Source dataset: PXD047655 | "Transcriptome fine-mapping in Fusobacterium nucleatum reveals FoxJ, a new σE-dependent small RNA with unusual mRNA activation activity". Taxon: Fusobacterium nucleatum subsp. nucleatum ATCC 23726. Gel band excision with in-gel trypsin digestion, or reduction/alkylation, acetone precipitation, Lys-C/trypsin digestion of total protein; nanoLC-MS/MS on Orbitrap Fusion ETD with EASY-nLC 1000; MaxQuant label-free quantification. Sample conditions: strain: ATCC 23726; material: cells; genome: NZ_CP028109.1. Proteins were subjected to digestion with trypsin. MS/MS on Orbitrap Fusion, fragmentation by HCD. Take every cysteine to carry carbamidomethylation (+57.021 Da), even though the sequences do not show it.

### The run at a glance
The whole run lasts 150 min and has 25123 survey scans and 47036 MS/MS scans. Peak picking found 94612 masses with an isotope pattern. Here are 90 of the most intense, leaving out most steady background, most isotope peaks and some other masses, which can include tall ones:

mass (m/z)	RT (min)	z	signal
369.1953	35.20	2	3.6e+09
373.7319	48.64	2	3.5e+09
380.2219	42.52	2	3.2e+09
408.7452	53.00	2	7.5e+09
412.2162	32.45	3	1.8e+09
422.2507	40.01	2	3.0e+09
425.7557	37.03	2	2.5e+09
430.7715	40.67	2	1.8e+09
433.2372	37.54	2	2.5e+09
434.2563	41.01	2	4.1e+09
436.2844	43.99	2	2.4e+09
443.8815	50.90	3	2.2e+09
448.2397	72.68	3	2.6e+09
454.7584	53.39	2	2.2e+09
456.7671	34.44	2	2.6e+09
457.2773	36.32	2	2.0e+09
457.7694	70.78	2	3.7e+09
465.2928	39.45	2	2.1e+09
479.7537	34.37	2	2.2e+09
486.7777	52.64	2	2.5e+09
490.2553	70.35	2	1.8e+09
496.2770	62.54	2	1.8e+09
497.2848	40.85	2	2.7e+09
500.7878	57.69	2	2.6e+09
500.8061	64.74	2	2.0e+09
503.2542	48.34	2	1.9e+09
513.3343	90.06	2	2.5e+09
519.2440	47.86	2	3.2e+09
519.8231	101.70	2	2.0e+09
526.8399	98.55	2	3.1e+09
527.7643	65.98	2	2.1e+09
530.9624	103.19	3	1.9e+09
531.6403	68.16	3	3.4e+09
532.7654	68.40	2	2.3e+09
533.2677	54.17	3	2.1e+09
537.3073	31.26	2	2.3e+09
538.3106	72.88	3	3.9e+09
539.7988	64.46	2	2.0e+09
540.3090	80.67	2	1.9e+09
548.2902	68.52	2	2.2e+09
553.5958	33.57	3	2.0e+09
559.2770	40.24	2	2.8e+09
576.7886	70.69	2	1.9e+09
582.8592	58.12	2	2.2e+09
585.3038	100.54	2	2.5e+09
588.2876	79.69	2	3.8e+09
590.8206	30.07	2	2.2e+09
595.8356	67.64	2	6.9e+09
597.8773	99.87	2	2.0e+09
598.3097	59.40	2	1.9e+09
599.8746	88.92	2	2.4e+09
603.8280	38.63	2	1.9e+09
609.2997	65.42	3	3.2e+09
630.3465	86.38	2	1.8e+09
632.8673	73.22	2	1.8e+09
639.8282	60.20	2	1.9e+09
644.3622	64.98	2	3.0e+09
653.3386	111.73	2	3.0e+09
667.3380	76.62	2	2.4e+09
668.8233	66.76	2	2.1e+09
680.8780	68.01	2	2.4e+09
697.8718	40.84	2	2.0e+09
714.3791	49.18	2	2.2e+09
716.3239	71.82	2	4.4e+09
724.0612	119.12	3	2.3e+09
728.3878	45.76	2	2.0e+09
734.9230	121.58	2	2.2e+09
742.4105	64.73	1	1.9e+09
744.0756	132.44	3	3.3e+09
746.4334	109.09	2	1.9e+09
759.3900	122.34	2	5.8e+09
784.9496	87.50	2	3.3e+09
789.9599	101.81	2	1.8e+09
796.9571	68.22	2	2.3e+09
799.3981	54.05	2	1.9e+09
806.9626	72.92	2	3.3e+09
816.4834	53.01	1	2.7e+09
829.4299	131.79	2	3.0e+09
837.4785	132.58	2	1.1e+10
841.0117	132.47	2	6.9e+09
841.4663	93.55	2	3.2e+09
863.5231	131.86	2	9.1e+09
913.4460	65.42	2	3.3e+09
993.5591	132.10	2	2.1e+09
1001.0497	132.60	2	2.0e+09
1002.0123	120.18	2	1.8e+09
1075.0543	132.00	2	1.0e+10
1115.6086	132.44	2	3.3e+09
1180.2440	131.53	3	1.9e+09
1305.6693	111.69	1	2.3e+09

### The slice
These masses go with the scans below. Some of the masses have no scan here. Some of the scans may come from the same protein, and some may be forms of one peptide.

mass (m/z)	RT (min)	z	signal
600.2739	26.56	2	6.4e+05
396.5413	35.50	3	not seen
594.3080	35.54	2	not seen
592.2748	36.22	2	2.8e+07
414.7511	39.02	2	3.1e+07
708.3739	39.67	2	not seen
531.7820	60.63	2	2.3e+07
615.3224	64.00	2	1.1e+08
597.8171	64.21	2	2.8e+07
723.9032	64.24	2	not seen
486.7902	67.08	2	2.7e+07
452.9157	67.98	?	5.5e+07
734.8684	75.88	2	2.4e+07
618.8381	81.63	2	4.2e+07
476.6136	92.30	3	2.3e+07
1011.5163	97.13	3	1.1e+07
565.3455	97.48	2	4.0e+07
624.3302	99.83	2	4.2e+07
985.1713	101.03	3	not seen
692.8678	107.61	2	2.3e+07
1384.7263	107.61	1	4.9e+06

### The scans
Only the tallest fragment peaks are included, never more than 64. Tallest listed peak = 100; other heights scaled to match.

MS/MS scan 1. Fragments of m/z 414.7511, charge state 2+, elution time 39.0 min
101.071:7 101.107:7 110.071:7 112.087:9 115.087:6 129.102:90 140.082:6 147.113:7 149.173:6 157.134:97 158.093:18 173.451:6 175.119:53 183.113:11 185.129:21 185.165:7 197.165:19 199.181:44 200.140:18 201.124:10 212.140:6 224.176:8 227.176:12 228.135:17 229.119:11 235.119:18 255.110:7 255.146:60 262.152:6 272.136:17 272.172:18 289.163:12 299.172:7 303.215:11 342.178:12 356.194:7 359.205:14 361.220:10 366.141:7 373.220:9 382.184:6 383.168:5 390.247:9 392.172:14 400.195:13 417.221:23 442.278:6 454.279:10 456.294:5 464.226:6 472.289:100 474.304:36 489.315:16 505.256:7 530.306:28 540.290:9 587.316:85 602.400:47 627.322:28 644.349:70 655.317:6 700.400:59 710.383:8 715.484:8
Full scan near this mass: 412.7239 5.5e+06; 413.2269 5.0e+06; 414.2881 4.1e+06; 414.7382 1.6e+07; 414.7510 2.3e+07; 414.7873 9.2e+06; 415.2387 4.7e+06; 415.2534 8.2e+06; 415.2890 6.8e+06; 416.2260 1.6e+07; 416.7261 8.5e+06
Plausible peptides: {"KLDLSPR": "confident"}
Ions assigned:
a(1) 101.107
immonium R-NH3 112.087
y(1)-NH3 158.093
y(1) 175.119
b(2)-H2O 224.176
y(4)-NH3(2+) 228.135
y(2)-NH3 255.146
y(2) 272.172
y(3)-NH3 342.178
y(3) 359.205
y(4)-H2O 454.279
y(4) 472.289
y(5) 587.316
y(6) 700.400
Likely also present: ALNLQNR/2 at m/z 414.74, with b(2) 185.129, y(2) 289.163, b(3) 299.172, y(3) 417.221, y(4) 530.306, y(5) 644.349

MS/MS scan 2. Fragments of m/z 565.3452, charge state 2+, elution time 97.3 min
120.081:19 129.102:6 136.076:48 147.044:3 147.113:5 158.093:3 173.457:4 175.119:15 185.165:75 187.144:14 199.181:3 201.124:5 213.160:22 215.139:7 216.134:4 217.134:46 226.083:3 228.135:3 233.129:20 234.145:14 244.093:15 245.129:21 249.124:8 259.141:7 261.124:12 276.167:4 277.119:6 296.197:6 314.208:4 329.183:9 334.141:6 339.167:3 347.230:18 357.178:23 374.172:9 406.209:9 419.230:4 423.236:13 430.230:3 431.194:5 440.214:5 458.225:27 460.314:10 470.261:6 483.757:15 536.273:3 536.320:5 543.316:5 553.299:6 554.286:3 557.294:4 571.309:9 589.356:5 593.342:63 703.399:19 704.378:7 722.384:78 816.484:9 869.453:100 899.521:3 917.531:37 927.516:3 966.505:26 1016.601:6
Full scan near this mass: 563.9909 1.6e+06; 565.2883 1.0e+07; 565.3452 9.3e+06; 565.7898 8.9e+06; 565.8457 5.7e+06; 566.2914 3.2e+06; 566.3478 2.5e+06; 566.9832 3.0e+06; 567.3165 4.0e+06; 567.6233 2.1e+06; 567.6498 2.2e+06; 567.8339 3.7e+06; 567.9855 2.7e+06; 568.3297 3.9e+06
Plausible peptides: {"IVTLNEILSK": "confident"}
Ions assigned:
y(1)-H2O 129.102
y(1) 147.113
a(2) 185.165
b(2) 213.160
y(2)-H2O 216.134
y(2) 234.145
b(3)-H2O 296.197
b(3) 314.208
int(TLN) 329.183
int(LNE-H2O) 339.167
y(3) 347.230
int(LNE) 357.178
int(TLNE) 458.225
y(4) 460.314
int(LNEI) 470.261
y(5) 589.356
y(6) 703.399
y(7) 816.484
y(8)-H2O 899.521
y(8) 917.531
y(9) 1016.601
Likely also present: YPFEGIFTR/2 at m/z 565.29, with y(1) 175.119, b(2) 261.124, y(2) 276.167, y(3) 423.236, y(4) 536.320, y(5) 593.342, y(6) 722.384, y(7) 869.453, y(8) 966.505

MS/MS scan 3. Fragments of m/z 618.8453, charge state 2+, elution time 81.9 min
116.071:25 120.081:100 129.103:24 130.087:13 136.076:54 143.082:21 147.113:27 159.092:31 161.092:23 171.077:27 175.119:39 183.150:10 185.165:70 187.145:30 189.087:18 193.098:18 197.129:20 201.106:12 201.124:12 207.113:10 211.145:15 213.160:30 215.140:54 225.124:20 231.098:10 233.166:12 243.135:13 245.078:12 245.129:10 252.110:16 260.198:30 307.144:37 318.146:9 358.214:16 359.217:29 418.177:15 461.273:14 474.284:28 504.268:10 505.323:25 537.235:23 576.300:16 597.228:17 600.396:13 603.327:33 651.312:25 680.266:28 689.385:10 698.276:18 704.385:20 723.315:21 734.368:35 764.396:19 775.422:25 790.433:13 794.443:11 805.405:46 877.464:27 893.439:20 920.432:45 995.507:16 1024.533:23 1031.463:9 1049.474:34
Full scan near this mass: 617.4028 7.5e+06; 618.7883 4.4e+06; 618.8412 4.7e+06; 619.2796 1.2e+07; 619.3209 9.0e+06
Plausible peptides: {"VLFSTIDNSIK": "confident"}
Ions assigned:
immonium F 120.081
y(1)-H2O 129.103
y(1)-NH3 130.087
y(1) 147.113
a(2) 185.165
b(2) 213.160
y(2) 260.198
y(4) 461.273
y(5) 576.300
y(6) 689.385
y(7) 790.433
y(8) 877.464
y(9) 1024.533

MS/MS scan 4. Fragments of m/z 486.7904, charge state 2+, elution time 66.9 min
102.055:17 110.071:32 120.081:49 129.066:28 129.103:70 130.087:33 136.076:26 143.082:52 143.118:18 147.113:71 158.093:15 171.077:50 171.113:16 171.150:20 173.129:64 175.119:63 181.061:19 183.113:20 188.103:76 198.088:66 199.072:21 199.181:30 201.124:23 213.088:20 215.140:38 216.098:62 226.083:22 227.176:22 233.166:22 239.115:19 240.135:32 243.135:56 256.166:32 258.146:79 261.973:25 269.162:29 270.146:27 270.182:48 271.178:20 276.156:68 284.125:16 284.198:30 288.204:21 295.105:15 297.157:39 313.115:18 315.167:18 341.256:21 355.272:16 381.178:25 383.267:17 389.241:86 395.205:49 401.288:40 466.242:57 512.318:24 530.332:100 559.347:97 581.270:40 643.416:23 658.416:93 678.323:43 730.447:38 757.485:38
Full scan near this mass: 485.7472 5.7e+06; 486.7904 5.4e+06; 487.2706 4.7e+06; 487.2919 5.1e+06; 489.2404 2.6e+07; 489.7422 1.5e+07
Plausible peptides: {"NTVVGILEK": "confident"}
Ions assigned:
immonium E 102.055
y(1)-H2O 129.103
y(1)-NH3 130.087
y(1) 147.113
a(2) 188.103
b(2)-H2O 198.088
b(2)-NH3 199.072
b(2) 216.098
int(VVG) 256.166
y(2)-H2O 258.146
int(VGI) 270.182
y(2) 276.156
int(GIL) 284.198
b(3)-H2O 297.157
b(3) 315.167
int(VGIL) 383.267
y(3) 389.241
y(5) 559.347
y(6) 658.416
y(7) 757.485
Likely also present: ENSIELLR/2 at m/z 487.27, with y(1) 175.119, y(2) 288.204, y(3) 401.288, y(4) 530.332, y(5) 643.416, y(6) 730.447

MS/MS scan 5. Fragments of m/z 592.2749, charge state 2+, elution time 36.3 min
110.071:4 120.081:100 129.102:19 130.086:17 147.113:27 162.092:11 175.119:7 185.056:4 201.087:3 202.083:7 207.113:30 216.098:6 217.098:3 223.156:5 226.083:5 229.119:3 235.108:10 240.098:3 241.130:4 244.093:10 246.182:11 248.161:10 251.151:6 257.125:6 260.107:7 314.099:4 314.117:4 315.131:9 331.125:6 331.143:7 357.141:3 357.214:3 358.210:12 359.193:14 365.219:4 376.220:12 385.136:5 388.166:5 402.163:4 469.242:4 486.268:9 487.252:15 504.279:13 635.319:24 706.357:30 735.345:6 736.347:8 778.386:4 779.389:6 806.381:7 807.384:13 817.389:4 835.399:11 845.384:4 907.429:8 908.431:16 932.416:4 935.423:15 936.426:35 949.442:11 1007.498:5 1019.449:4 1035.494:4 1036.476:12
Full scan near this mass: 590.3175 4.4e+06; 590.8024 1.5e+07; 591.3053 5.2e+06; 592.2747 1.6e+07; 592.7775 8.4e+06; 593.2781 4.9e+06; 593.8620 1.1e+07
Plausible peptides: {"FSNEAMQQTK": "confident"}
Ions assigned:
immonium F 120.081
y(1)-H2O 129.102
y(1)-NH3 130.086
y(1) 147.113
int(EA) 201.087
int(SN) 202.083
a(2) 207.113
int(NE-CO) 216.098
b(2)-H2O 217.098
int(NE-H2O) 226.083
b(2) 235.108
int(NE) 244.093
y(2) 248.161
int(QQ) 257.125
int(MQ) 260.107
int(NEA) 315.131
int(SNE) 331.125
b(3)-H2O 331.143
y(3)-H2O 358.210
y(3)-NH3 359.193
y(3) 376.220
int(MQQ) 388.166
int(SNEA) 402.163
y(4)-H2O 486.268
y(4)-NH3 487.252
y(4) 504.279
y(5) 635.319
y(6) 706.357
y(7)-H2O 817.389
y(7) 835.399
y(8)-NH3 932.416
y(8) 949.442
y(9)-NH3 1019.449
y(9) 1036.476

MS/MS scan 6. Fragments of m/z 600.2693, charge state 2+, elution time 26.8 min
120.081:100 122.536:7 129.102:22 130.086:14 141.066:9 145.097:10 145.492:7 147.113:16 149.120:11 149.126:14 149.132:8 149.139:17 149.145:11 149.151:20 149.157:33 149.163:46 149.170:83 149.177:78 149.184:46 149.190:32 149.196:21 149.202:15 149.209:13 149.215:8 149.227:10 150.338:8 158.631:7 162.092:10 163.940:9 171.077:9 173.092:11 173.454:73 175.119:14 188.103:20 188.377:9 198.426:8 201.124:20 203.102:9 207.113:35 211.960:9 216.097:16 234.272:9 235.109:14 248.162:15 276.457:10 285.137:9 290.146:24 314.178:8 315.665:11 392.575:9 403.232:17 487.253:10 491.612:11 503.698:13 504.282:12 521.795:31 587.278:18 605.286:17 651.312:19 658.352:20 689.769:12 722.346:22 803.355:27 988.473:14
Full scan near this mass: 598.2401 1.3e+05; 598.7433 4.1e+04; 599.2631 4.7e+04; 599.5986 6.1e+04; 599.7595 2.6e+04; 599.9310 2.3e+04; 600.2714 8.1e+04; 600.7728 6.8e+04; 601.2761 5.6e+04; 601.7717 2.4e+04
Relative to scan 5, the neutral mass is about 15.99 Da heavier. The peaks in common include scan 5's b(2), y(1), y(2) and y(4). Moved by the same mass: that scan's y(5) to 651.312, y(6) to 722.346.
Plausible peptides: {"FSNEAM[Oxidation]QQTK": "probable"}
Ions assigned:
immonium F 120.081
y(1)-H2O 129.102
y(1)-NH3 130.086
y(1) 147.113
a(2) 207.113
b(2) 235.109
y(2) 248.162
y(4)-NH3 487.253
y(4) 504.282
y(5) 651.312
y(6)-CH4SO 658.352
y(6) 722.346
y(9)-CH4SO 988.473

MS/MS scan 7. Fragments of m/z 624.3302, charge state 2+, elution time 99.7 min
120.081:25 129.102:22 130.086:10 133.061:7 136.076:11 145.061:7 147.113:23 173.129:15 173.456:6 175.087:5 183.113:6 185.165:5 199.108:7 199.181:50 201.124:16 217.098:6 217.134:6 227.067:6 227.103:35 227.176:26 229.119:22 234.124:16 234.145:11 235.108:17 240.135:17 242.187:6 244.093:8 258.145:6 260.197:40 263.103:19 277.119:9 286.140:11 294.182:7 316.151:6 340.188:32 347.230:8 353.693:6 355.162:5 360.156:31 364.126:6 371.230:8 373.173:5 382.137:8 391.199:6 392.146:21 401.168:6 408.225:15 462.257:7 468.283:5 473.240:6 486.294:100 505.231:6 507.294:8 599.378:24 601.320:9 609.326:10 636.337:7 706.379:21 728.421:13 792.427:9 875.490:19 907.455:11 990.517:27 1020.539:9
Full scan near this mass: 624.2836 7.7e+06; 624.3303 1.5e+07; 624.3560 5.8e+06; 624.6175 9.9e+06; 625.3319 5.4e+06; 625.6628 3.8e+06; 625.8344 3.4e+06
Plausible peptides: {"GSIDFELPELK": "confident"}
Ions assigned:
immonium F 120.081
y(1)-H2O 129.102
y(1)-NH3 130.086
b(2) 145.061
y(1) 147.113
b(3)-H2O 240.135
y(2)-H2O 242.187
b(3) 258.145
y(2) 260.197
int(SID) 316.151
int(ELP) 340.188
b(4)-H2O 355.162
y(3)-H2O 371.230
b(4) 373.173
int(DFE) 392.146
y(4)-H2O 468.283
y(4) 486.294
int(IDFE) 505.231
y(5) 599.378
y(6) 728.421
y(7) 875.490
y(8) 990.517
Likely also present: NFEDHYIDMPFDLSK/3 at m/z 624.28, with y(2) 234.145, y(3) 347.230, y(4) 462.257, y(5) 609.326, y(6) 706.379

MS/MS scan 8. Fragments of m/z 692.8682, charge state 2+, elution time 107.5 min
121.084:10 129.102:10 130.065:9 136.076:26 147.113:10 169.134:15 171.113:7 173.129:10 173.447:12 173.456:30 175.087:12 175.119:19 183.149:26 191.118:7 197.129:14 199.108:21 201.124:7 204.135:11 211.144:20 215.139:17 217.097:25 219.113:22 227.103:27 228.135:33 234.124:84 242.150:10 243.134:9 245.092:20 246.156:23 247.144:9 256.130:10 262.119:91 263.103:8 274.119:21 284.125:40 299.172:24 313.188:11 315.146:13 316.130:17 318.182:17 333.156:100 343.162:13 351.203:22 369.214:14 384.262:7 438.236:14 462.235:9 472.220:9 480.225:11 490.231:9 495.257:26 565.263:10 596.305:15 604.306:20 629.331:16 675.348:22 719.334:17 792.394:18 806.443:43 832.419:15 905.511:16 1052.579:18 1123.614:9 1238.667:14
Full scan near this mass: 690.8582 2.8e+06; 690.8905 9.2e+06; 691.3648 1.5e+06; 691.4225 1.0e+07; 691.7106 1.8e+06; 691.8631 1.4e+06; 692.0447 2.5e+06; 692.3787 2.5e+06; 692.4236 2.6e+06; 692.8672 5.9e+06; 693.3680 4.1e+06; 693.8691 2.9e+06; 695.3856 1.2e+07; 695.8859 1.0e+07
Plausible peptides: {"NFAFVIPTGSFGK": "confident"}
Ions assigned:
y(1)-H2O 129.102
y(1) 147.113
int(PT-CO) 171.113
int(IP-CO) 183.149
int(FA-CO) 191.118
int(PT) 199.108
y(2) 204.135
int(IP) 211.144
int(FA) 219.113
a(2) 234.124
b(2)-NH3 245.092
int(FV) 247.144
int(PTG) 256.130
b(2) 262.119
b(3)-H2O 315.146
b(3)-NH3 316.130
int(AFV) 318.182
b(3) 333.156
int(PTGS) 343.162
y(3) 351.203
int(IPTG) 369.214
y(4) 438.236
b(4) 480.225
int(PTGSF) 490.231
y(5) 495.257
y(6) 596.305
b(6)-NH3 675.348
y(8) 806.443
y(9) 905.511
y(10) 1052.579
y(11) 1123.614

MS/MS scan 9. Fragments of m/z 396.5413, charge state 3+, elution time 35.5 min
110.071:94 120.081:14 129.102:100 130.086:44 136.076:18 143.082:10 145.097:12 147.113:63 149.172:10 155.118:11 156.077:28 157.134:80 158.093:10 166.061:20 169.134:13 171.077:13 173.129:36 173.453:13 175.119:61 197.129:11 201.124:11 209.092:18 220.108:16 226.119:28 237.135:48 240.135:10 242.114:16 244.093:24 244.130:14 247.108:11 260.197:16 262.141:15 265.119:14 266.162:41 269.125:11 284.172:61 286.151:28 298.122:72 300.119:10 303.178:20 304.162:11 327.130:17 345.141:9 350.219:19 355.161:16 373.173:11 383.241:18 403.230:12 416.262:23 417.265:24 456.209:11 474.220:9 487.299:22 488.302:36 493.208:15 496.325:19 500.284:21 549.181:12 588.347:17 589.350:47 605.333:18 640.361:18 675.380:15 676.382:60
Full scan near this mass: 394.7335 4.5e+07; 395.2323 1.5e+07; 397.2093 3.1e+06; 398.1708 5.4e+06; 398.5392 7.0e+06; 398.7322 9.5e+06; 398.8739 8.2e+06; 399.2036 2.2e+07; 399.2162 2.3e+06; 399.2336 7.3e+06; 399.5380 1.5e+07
Plausible peptides: {"DKETSMLVHK": "confident"}
Ions assigned:
immonium H 110.071
y(1)-H2O 129.102
y(1)-NH3 130.086
y(1) 147.113
b(2)-H2O 226.119
b(2) 244.130
y(2)-H2O 266.162
y(2) 284.172
int(LVH) 350.219
b(3)-H2O 355.161
b(3) 373.173
y(3) 383.241
b(4)-H2O 456.209
b(4) 474.220
y(4) 496.325

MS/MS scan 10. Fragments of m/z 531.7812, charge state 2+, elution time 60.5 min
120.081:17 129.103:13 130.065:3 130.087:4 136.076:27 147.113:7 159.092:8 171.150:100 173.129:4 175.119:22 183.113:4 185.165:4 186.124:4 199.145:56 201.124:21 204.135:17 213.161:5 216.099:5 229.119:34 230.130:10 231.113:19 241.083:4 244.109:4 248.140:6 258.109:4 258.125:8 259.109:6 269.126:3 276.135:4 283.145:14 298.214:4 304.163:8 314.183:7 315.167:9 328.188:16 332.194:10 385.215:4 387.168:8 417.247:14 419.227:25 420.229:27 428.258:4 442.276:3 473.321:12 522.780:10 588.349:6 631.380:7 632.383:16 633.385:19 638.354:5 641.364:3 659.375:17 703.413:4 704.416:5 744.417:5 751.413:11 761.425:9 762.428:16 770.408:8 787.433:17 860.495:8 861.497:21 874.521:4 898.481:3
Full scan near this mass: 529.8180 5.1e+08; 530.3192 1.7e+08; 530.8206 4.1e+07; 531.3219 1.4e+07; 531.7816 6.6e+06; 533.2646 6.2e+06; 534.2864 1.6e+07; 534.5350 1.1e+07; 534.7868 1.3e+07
Plausible peptides: {"QFQEIIER": "confident"}
Ions assigned:
immonium F 120.081
y(1) 175.119
a(2) 248.140
b(2)-H2O 258.125
b(2)-NH3 259.109
b(2) 276.135
y(2) 304.163
y(6)-H2O(2+) 385.215
b(3)-NH3 387.168
y(3) 417.247
precursor-H2O(2+) 522.780
y(5)-H2O 641.364
y(5) 659.375
y(6)-NH3 770.408
y(6) 787.433

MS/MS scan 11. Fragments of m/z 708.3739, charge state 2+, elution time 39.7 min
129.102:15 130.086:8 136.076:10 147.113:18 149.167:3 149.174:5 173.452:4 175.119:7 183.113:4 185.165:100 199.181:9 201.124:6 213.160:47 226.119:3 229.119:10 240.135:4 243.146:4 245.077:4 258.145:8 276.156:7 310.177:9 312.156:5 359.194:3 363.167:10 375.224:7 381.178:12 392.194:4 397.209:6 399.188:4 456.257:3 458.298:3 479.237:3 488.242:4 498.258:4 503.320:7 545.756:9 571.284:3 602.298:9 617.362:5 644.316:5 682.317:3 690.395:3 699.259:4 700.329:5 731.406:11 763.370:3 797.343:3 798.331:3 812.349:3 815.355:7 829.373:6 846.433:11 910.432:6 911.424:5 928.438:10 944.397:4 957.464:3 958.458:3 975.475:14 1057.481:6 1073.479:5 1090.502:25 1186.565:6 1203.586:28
Plausible peptides: {"VILDEDNNKVEK": "confident"}
Ions assigned:
y(1)-H2O 129.102
y(1)-NH3 130.086
y(1) 147.113
a(2) 185.165
int(LD-CO) 201.124
b(2) 213.160
int(LD) 229.119
int(NK) 243.146
int(DE) 245.077
y(2)-H2O 258.145
y(2) 276.156
y(3) 375.224
int(NNKV) 456.257
y(8)-H2O(2+) 479.237
y(8)(2+) 488.242
y(4) 503.320
y(9)(2+) 545.756
y(10)(2+) 602.298
y(5) 617.362
y(6) 731.406
y(7) 846.433
y(8)-H2O 957.464
y(8)-NH3 958.458
y(8) 975.475
y(9)-NH3 1073.479
y(9) 1090.502
y(10)-NH3 1186.565
y(10) 1203.586

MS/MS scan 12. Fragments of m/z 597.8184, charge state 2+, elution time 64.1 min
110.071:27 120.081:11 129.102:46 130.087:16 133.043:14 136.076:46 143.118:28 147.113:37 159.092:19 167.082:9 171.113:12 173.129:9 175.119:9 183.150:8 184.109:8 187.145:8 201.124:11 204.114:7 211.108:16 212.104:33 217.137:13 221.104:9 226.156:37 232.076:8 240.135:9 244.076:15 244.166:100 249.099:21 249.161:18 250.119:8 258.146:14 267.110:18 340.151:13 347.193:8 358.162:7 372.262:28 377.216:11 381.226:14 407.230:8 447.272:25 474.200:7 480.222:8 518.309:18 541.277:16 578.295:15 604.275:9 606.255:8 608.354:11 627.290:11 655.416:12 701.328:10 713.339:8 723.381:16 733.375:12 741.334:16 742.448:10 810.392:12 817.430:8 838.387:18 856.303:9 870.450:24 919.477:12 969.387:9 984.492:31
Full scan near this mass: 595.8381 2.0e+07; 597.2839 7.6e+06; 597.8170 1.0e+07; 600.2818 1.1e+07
Plausible peptides: {"IPNFDNLHPK": "possible", "IPNFDNIHPK": "possible"}
Ions assigned for the leading candidate:
immonium H 110.071
immonium F 120.081
y(1)-H2O 129.102
y(1)-NH3 130.087
y(1) 147.113
a(2) 183.150
y(2)-H2O 226.156
y(2) 244.166
y(3) 381.226
int(PNFD) 474.200
int(DNLH) 480.222
y(9)(2+) 541.277
y(5) 608.354
b(6) 701.328
y(6) 723.381
y(7) 870.450
y(8) 984.492

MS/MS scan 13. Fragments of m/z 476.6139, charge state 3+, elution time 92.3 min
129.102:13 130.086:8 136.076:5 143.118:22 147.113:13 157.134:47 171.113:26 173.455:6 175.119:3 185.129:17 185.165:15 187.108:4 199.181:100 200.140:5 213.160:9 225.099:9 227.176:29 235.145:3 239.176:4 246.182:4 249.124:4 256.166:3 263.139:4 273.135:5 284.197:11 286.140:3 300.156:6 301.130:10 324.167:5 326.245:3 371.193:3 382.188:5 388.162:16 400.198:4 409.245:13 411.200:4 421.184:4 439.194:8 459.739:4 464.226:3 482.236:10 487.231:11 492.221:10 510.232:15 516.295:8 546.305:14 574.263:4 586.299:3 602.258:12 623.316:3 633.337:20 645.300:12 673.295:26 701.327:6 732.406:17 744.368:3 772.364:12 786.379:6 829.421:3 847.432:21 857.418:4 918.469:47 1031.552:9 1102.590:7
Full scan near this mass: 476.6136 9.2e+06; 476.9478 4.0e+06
Plausible peptides: {"LIVAIADVSHYVK": "confident"}
Ions assigned:
y(1)-H2O 129.102
y(1)-NH3 130.086
immonium Y 136.076
int(VA-CO) 143.118
y(1) 147.113
int(AI-CO) 157.134
int(VA) 171.113
int(AI) 185.129
int(IV-CO) 185.165
int(VS) 187.108
a(2) 199.181
int(IV) 213.160
int(SH) 225.099
b(2) 227.176
int(YV-CO) 235.145
y(2) 246.182
int(AIA) 256.166
int(YV) 263.139
int(HY-CO) 273.135
int(IVA) 284.197
int(ADV) 286.140
int(IAD) 300.156
int(HY) 301.130
int(VSH) 324.167
b(3) 326.245
int(AIAD) 371.193
int(SHY) 388.162
int(HYV) 400.198
y(3) 409.245
int(DVSH) 439.194
y(8)(2+) 459.739
int(VSHY) 487.231
y(4) 546.305
y(5) 633.337
y(6) 732.406
y(7)-H2O 829.421
y(7) 847.432
y(8) 918.469
y(9) 1031.552
y(10) 1102.590

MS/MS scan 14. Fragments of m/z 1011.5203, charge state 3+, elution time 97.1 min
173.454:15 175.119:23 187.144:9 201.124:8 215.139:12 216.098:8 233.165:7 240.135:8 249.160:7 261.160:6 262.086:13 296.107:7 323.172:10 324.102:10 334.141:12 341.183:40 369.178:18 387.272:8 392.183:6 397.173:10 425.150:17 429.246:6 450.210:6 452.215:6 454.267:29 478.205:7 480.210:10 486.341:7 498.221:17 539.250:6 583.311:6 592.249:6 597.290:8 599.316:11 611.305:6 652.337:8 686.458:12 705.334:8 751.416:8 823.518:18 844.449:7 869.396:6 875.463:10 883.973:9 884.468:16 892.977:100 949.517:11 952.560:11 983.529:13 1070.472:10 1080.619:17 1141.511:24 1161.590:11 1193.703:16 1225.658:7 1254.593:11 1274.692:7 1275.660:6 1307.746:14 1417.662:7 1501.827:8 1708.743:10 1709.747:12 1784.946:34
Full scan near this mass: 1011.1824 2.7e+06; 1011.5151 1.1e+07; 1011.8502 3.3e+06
Plausible peptides: unidentified

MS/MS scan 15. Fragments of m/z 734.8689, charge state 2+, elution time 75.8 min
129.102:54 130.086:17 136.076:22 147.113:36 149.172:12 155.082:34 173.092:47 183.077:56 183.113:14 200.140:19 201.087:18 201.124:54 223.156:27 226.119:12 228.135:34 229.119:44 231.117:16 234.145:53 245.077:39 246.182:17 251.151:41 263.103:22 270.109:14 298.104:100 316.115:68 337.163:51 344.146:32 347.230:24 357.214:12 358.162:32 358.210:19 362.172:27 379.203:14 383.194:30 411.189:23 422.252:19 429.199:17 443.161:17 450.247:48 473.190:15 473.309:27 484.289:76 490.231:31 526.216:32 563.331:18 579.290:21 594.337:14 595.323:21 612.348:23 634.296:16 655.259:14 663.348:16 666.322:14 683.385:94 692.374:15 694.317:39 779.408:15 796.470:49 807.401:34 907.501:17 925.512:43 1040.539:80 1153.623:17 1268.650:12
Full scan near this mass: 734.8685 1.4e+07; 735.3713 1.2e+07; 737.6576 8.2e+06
Plausible peptides: {"EADLDEIAQHISK": "confident"}
Ions assigned:
y(1)-H2O 129.102
y(1)-NH3 130.086
y(1) 147.113
a(2) 173.092
b(2)-H2O 183.077
int(IS-H2O) 183.113
b(2) 201.087
int(IS) 201.124
int(HI-CO) 223.156
int(DL) 229.119
y(2) 234.145
int(DE) 245.077
int(HI) 251.151
b(3)-H2O 298.104
b(3) 316.115
int(AQH) 337.163
int(DLD) 344.146
y(3) 347.230
int(LDE) 358.162
b(4)-H2O 411.189
b(4) 429.199
int(IAQH) 450.247
int(DLDE) 473.190
y(4) 484.289
b(5)-H2O 526.216
y(5)-H2O 594.337
y(5)-NH3 595.323
y(5) 612.348
b(6)-H2O 655.259
y(6) 683.385
y(7) 796.470
y(8)-H2O 907.501
y(8) 925.512
y(9) 1040.539
y(10) 1153.623
y(11) 1268.650

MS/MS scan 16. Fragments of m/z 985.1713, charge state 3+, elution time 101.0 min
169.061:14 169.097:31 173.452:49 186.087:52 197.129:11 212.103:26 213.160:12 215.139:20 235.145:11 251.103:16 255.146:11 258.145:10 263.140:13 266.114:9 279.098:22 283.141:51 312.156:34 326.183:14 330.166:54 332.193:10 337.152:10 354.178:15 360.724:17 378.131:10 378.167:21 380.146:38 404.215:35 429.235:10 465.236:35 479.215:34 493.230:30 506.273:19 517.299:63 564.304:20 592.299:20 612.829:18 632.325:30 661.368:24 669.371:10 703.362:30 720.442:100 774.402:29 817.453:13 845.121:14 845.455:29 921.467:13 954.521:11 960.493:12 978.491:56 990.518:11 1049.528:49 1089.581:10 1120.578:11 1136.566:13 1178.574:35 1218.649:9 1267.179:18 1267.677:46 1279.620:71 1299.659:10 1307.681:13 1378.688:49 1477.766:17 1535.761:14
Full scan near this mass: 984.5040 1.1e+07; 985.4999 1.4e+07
Plausible peptides: no peptide assigned

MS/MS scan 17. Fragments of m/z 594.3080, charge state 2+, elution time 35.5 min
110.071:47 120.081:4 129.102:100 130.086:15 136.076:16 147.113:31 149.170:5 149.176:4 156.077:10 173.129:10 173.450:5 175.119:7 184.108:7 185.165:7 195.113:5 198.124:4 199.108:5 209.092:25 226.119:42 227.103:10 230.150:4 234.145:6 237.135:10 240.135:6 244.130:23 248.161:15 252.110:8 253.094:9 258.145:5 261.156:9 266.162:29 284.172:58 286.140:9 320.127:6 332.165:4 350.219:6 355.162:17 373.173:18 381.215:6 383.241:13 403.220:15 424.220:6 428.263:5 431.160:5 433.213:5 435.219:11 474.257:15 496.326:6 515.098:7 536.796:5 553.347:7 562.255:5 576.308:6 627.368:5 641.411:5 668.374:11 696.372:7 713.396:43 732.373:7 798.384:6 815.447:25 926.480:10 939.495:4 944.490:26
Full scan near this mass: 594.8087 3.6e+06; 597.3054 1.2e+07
Same neutral mass as scan 9, in a different charge state and at about the same time. Shared peaks include scan 9's b(2), b(3), y(1), y(2), y(3) and y(4).
Plausible peptides: {"DKETSMLVHK": "confident"}
Ions assigned:
immonium H 110.071
y(1)-H2O 129.102
y(1)-NH3 130.086
y(1) 147.113
b(2)-H2O 226.119
b(2)-NH3 227.103
int(KE-CO) 230.150
int(VH) 237.135
int(KE-H2O) 240.135
b(2) 244.130
int(KE) 258.145
y(2)-H2O 266.162
y(2) 284.172
int(TSM) 320.127
int(SML) 332.165
int(LVH) 350.219
b(3)-H2O 355.162
b(3) 373.173
y(3) 383.241
int(TSML) 433.213
y(4) 496.326
y(9)(2+) 536.796
y(5) 627.368
y(7) 815.447
y(8)-H2O 926.480
y(8) 944.490

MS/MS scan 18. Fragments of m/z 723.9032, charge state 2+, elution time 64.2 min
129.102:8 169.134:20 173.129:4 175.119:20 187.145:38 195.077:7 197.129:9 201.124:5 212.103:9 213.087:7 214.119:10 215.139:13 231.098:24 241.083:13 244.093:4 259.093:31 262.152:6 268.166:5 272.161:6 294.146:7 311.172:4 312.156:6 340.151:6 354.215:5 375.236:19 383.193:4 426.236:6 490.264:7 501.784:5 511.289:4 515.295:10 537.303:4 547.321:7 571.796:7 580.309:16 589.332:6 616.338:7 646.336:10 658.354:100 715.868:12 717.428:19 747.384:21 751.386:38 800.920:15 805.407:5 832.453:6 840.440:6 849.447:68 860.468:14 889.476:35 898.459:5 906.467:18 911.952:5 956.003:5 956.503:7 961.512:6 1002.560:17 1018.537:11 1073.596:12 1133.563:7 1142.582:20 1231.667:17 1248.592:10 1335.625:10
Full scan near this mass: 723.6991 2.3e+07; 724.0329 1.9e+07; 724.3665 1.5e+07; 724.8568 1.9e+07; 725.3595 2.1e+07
Plausible peptides: unknown
A peptide near this m/z would explain some peaks: TLGTALGDKVDISR/2 at m/z 723.40, with y(1) 175.119, b(2) 215.139, y(2) 262.152, b(3) 272.161, y(3) 375.236, y(4) 490.264, y(5) 589.332, y(6) 717.428, y(7) 832.453, y(8) 889.476, y(9) 1002.560, y(10) 1073.596, y(12) 1231.667

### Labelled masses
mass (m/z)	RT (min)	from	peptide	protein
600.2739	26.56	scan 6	FSNEAM[Oxidation]QQTK	rnr
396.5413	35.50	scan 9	DKETSMLVHK	rnr
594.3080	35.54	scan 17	DKETSMLVHK	rnr
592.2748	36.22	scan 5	FSNEAMQQTK	rnr
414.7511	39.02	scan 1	KLDLSPR	S1 RNA binding domain protein (D5RAE2)
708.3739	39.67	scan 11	VILDEDNNKVEK	rnr
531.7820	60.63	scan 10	QFQEIIER	rnr
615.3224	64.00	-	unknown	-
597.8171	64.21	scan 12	IPNFDNLHPK (I or L uncertain)	rnr
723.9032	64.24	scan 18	unknown	-
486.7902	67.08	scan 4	NTVVGILEK	rnr
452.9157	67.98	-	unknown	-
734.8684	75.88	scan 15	EADLDEIAQHISK	rnr
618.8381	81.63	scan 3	VLFSTIDNSIK	rnr
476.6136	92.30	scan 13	LIVAIADVSHYVK	rnr
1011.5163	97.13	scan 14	unknown	-
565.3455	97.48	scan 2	IVTLNEILSK	rnr
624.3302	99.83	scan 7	GSIDFELPELK	rnr
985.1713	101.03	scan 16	unknown	-
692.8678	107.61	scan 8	NFAFVIPTGSFGK	rnr
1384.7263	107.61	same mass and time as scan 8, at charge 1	NFAFVIPTGSFGK	rnr

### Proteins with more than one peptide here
- Scans 2, 3, 4, 5, 6, 7, 8, 9, 10, 11, 12, 13, 15 and 17: 12 peptides of Ribonuclease R (rnr, D5RAL6). These scans cover residues 137-145, 148-160, 223-232, 279-291, 409-431, 479-488, 493-510, 513-522, 566-576 and 580-592 of its 700 residues.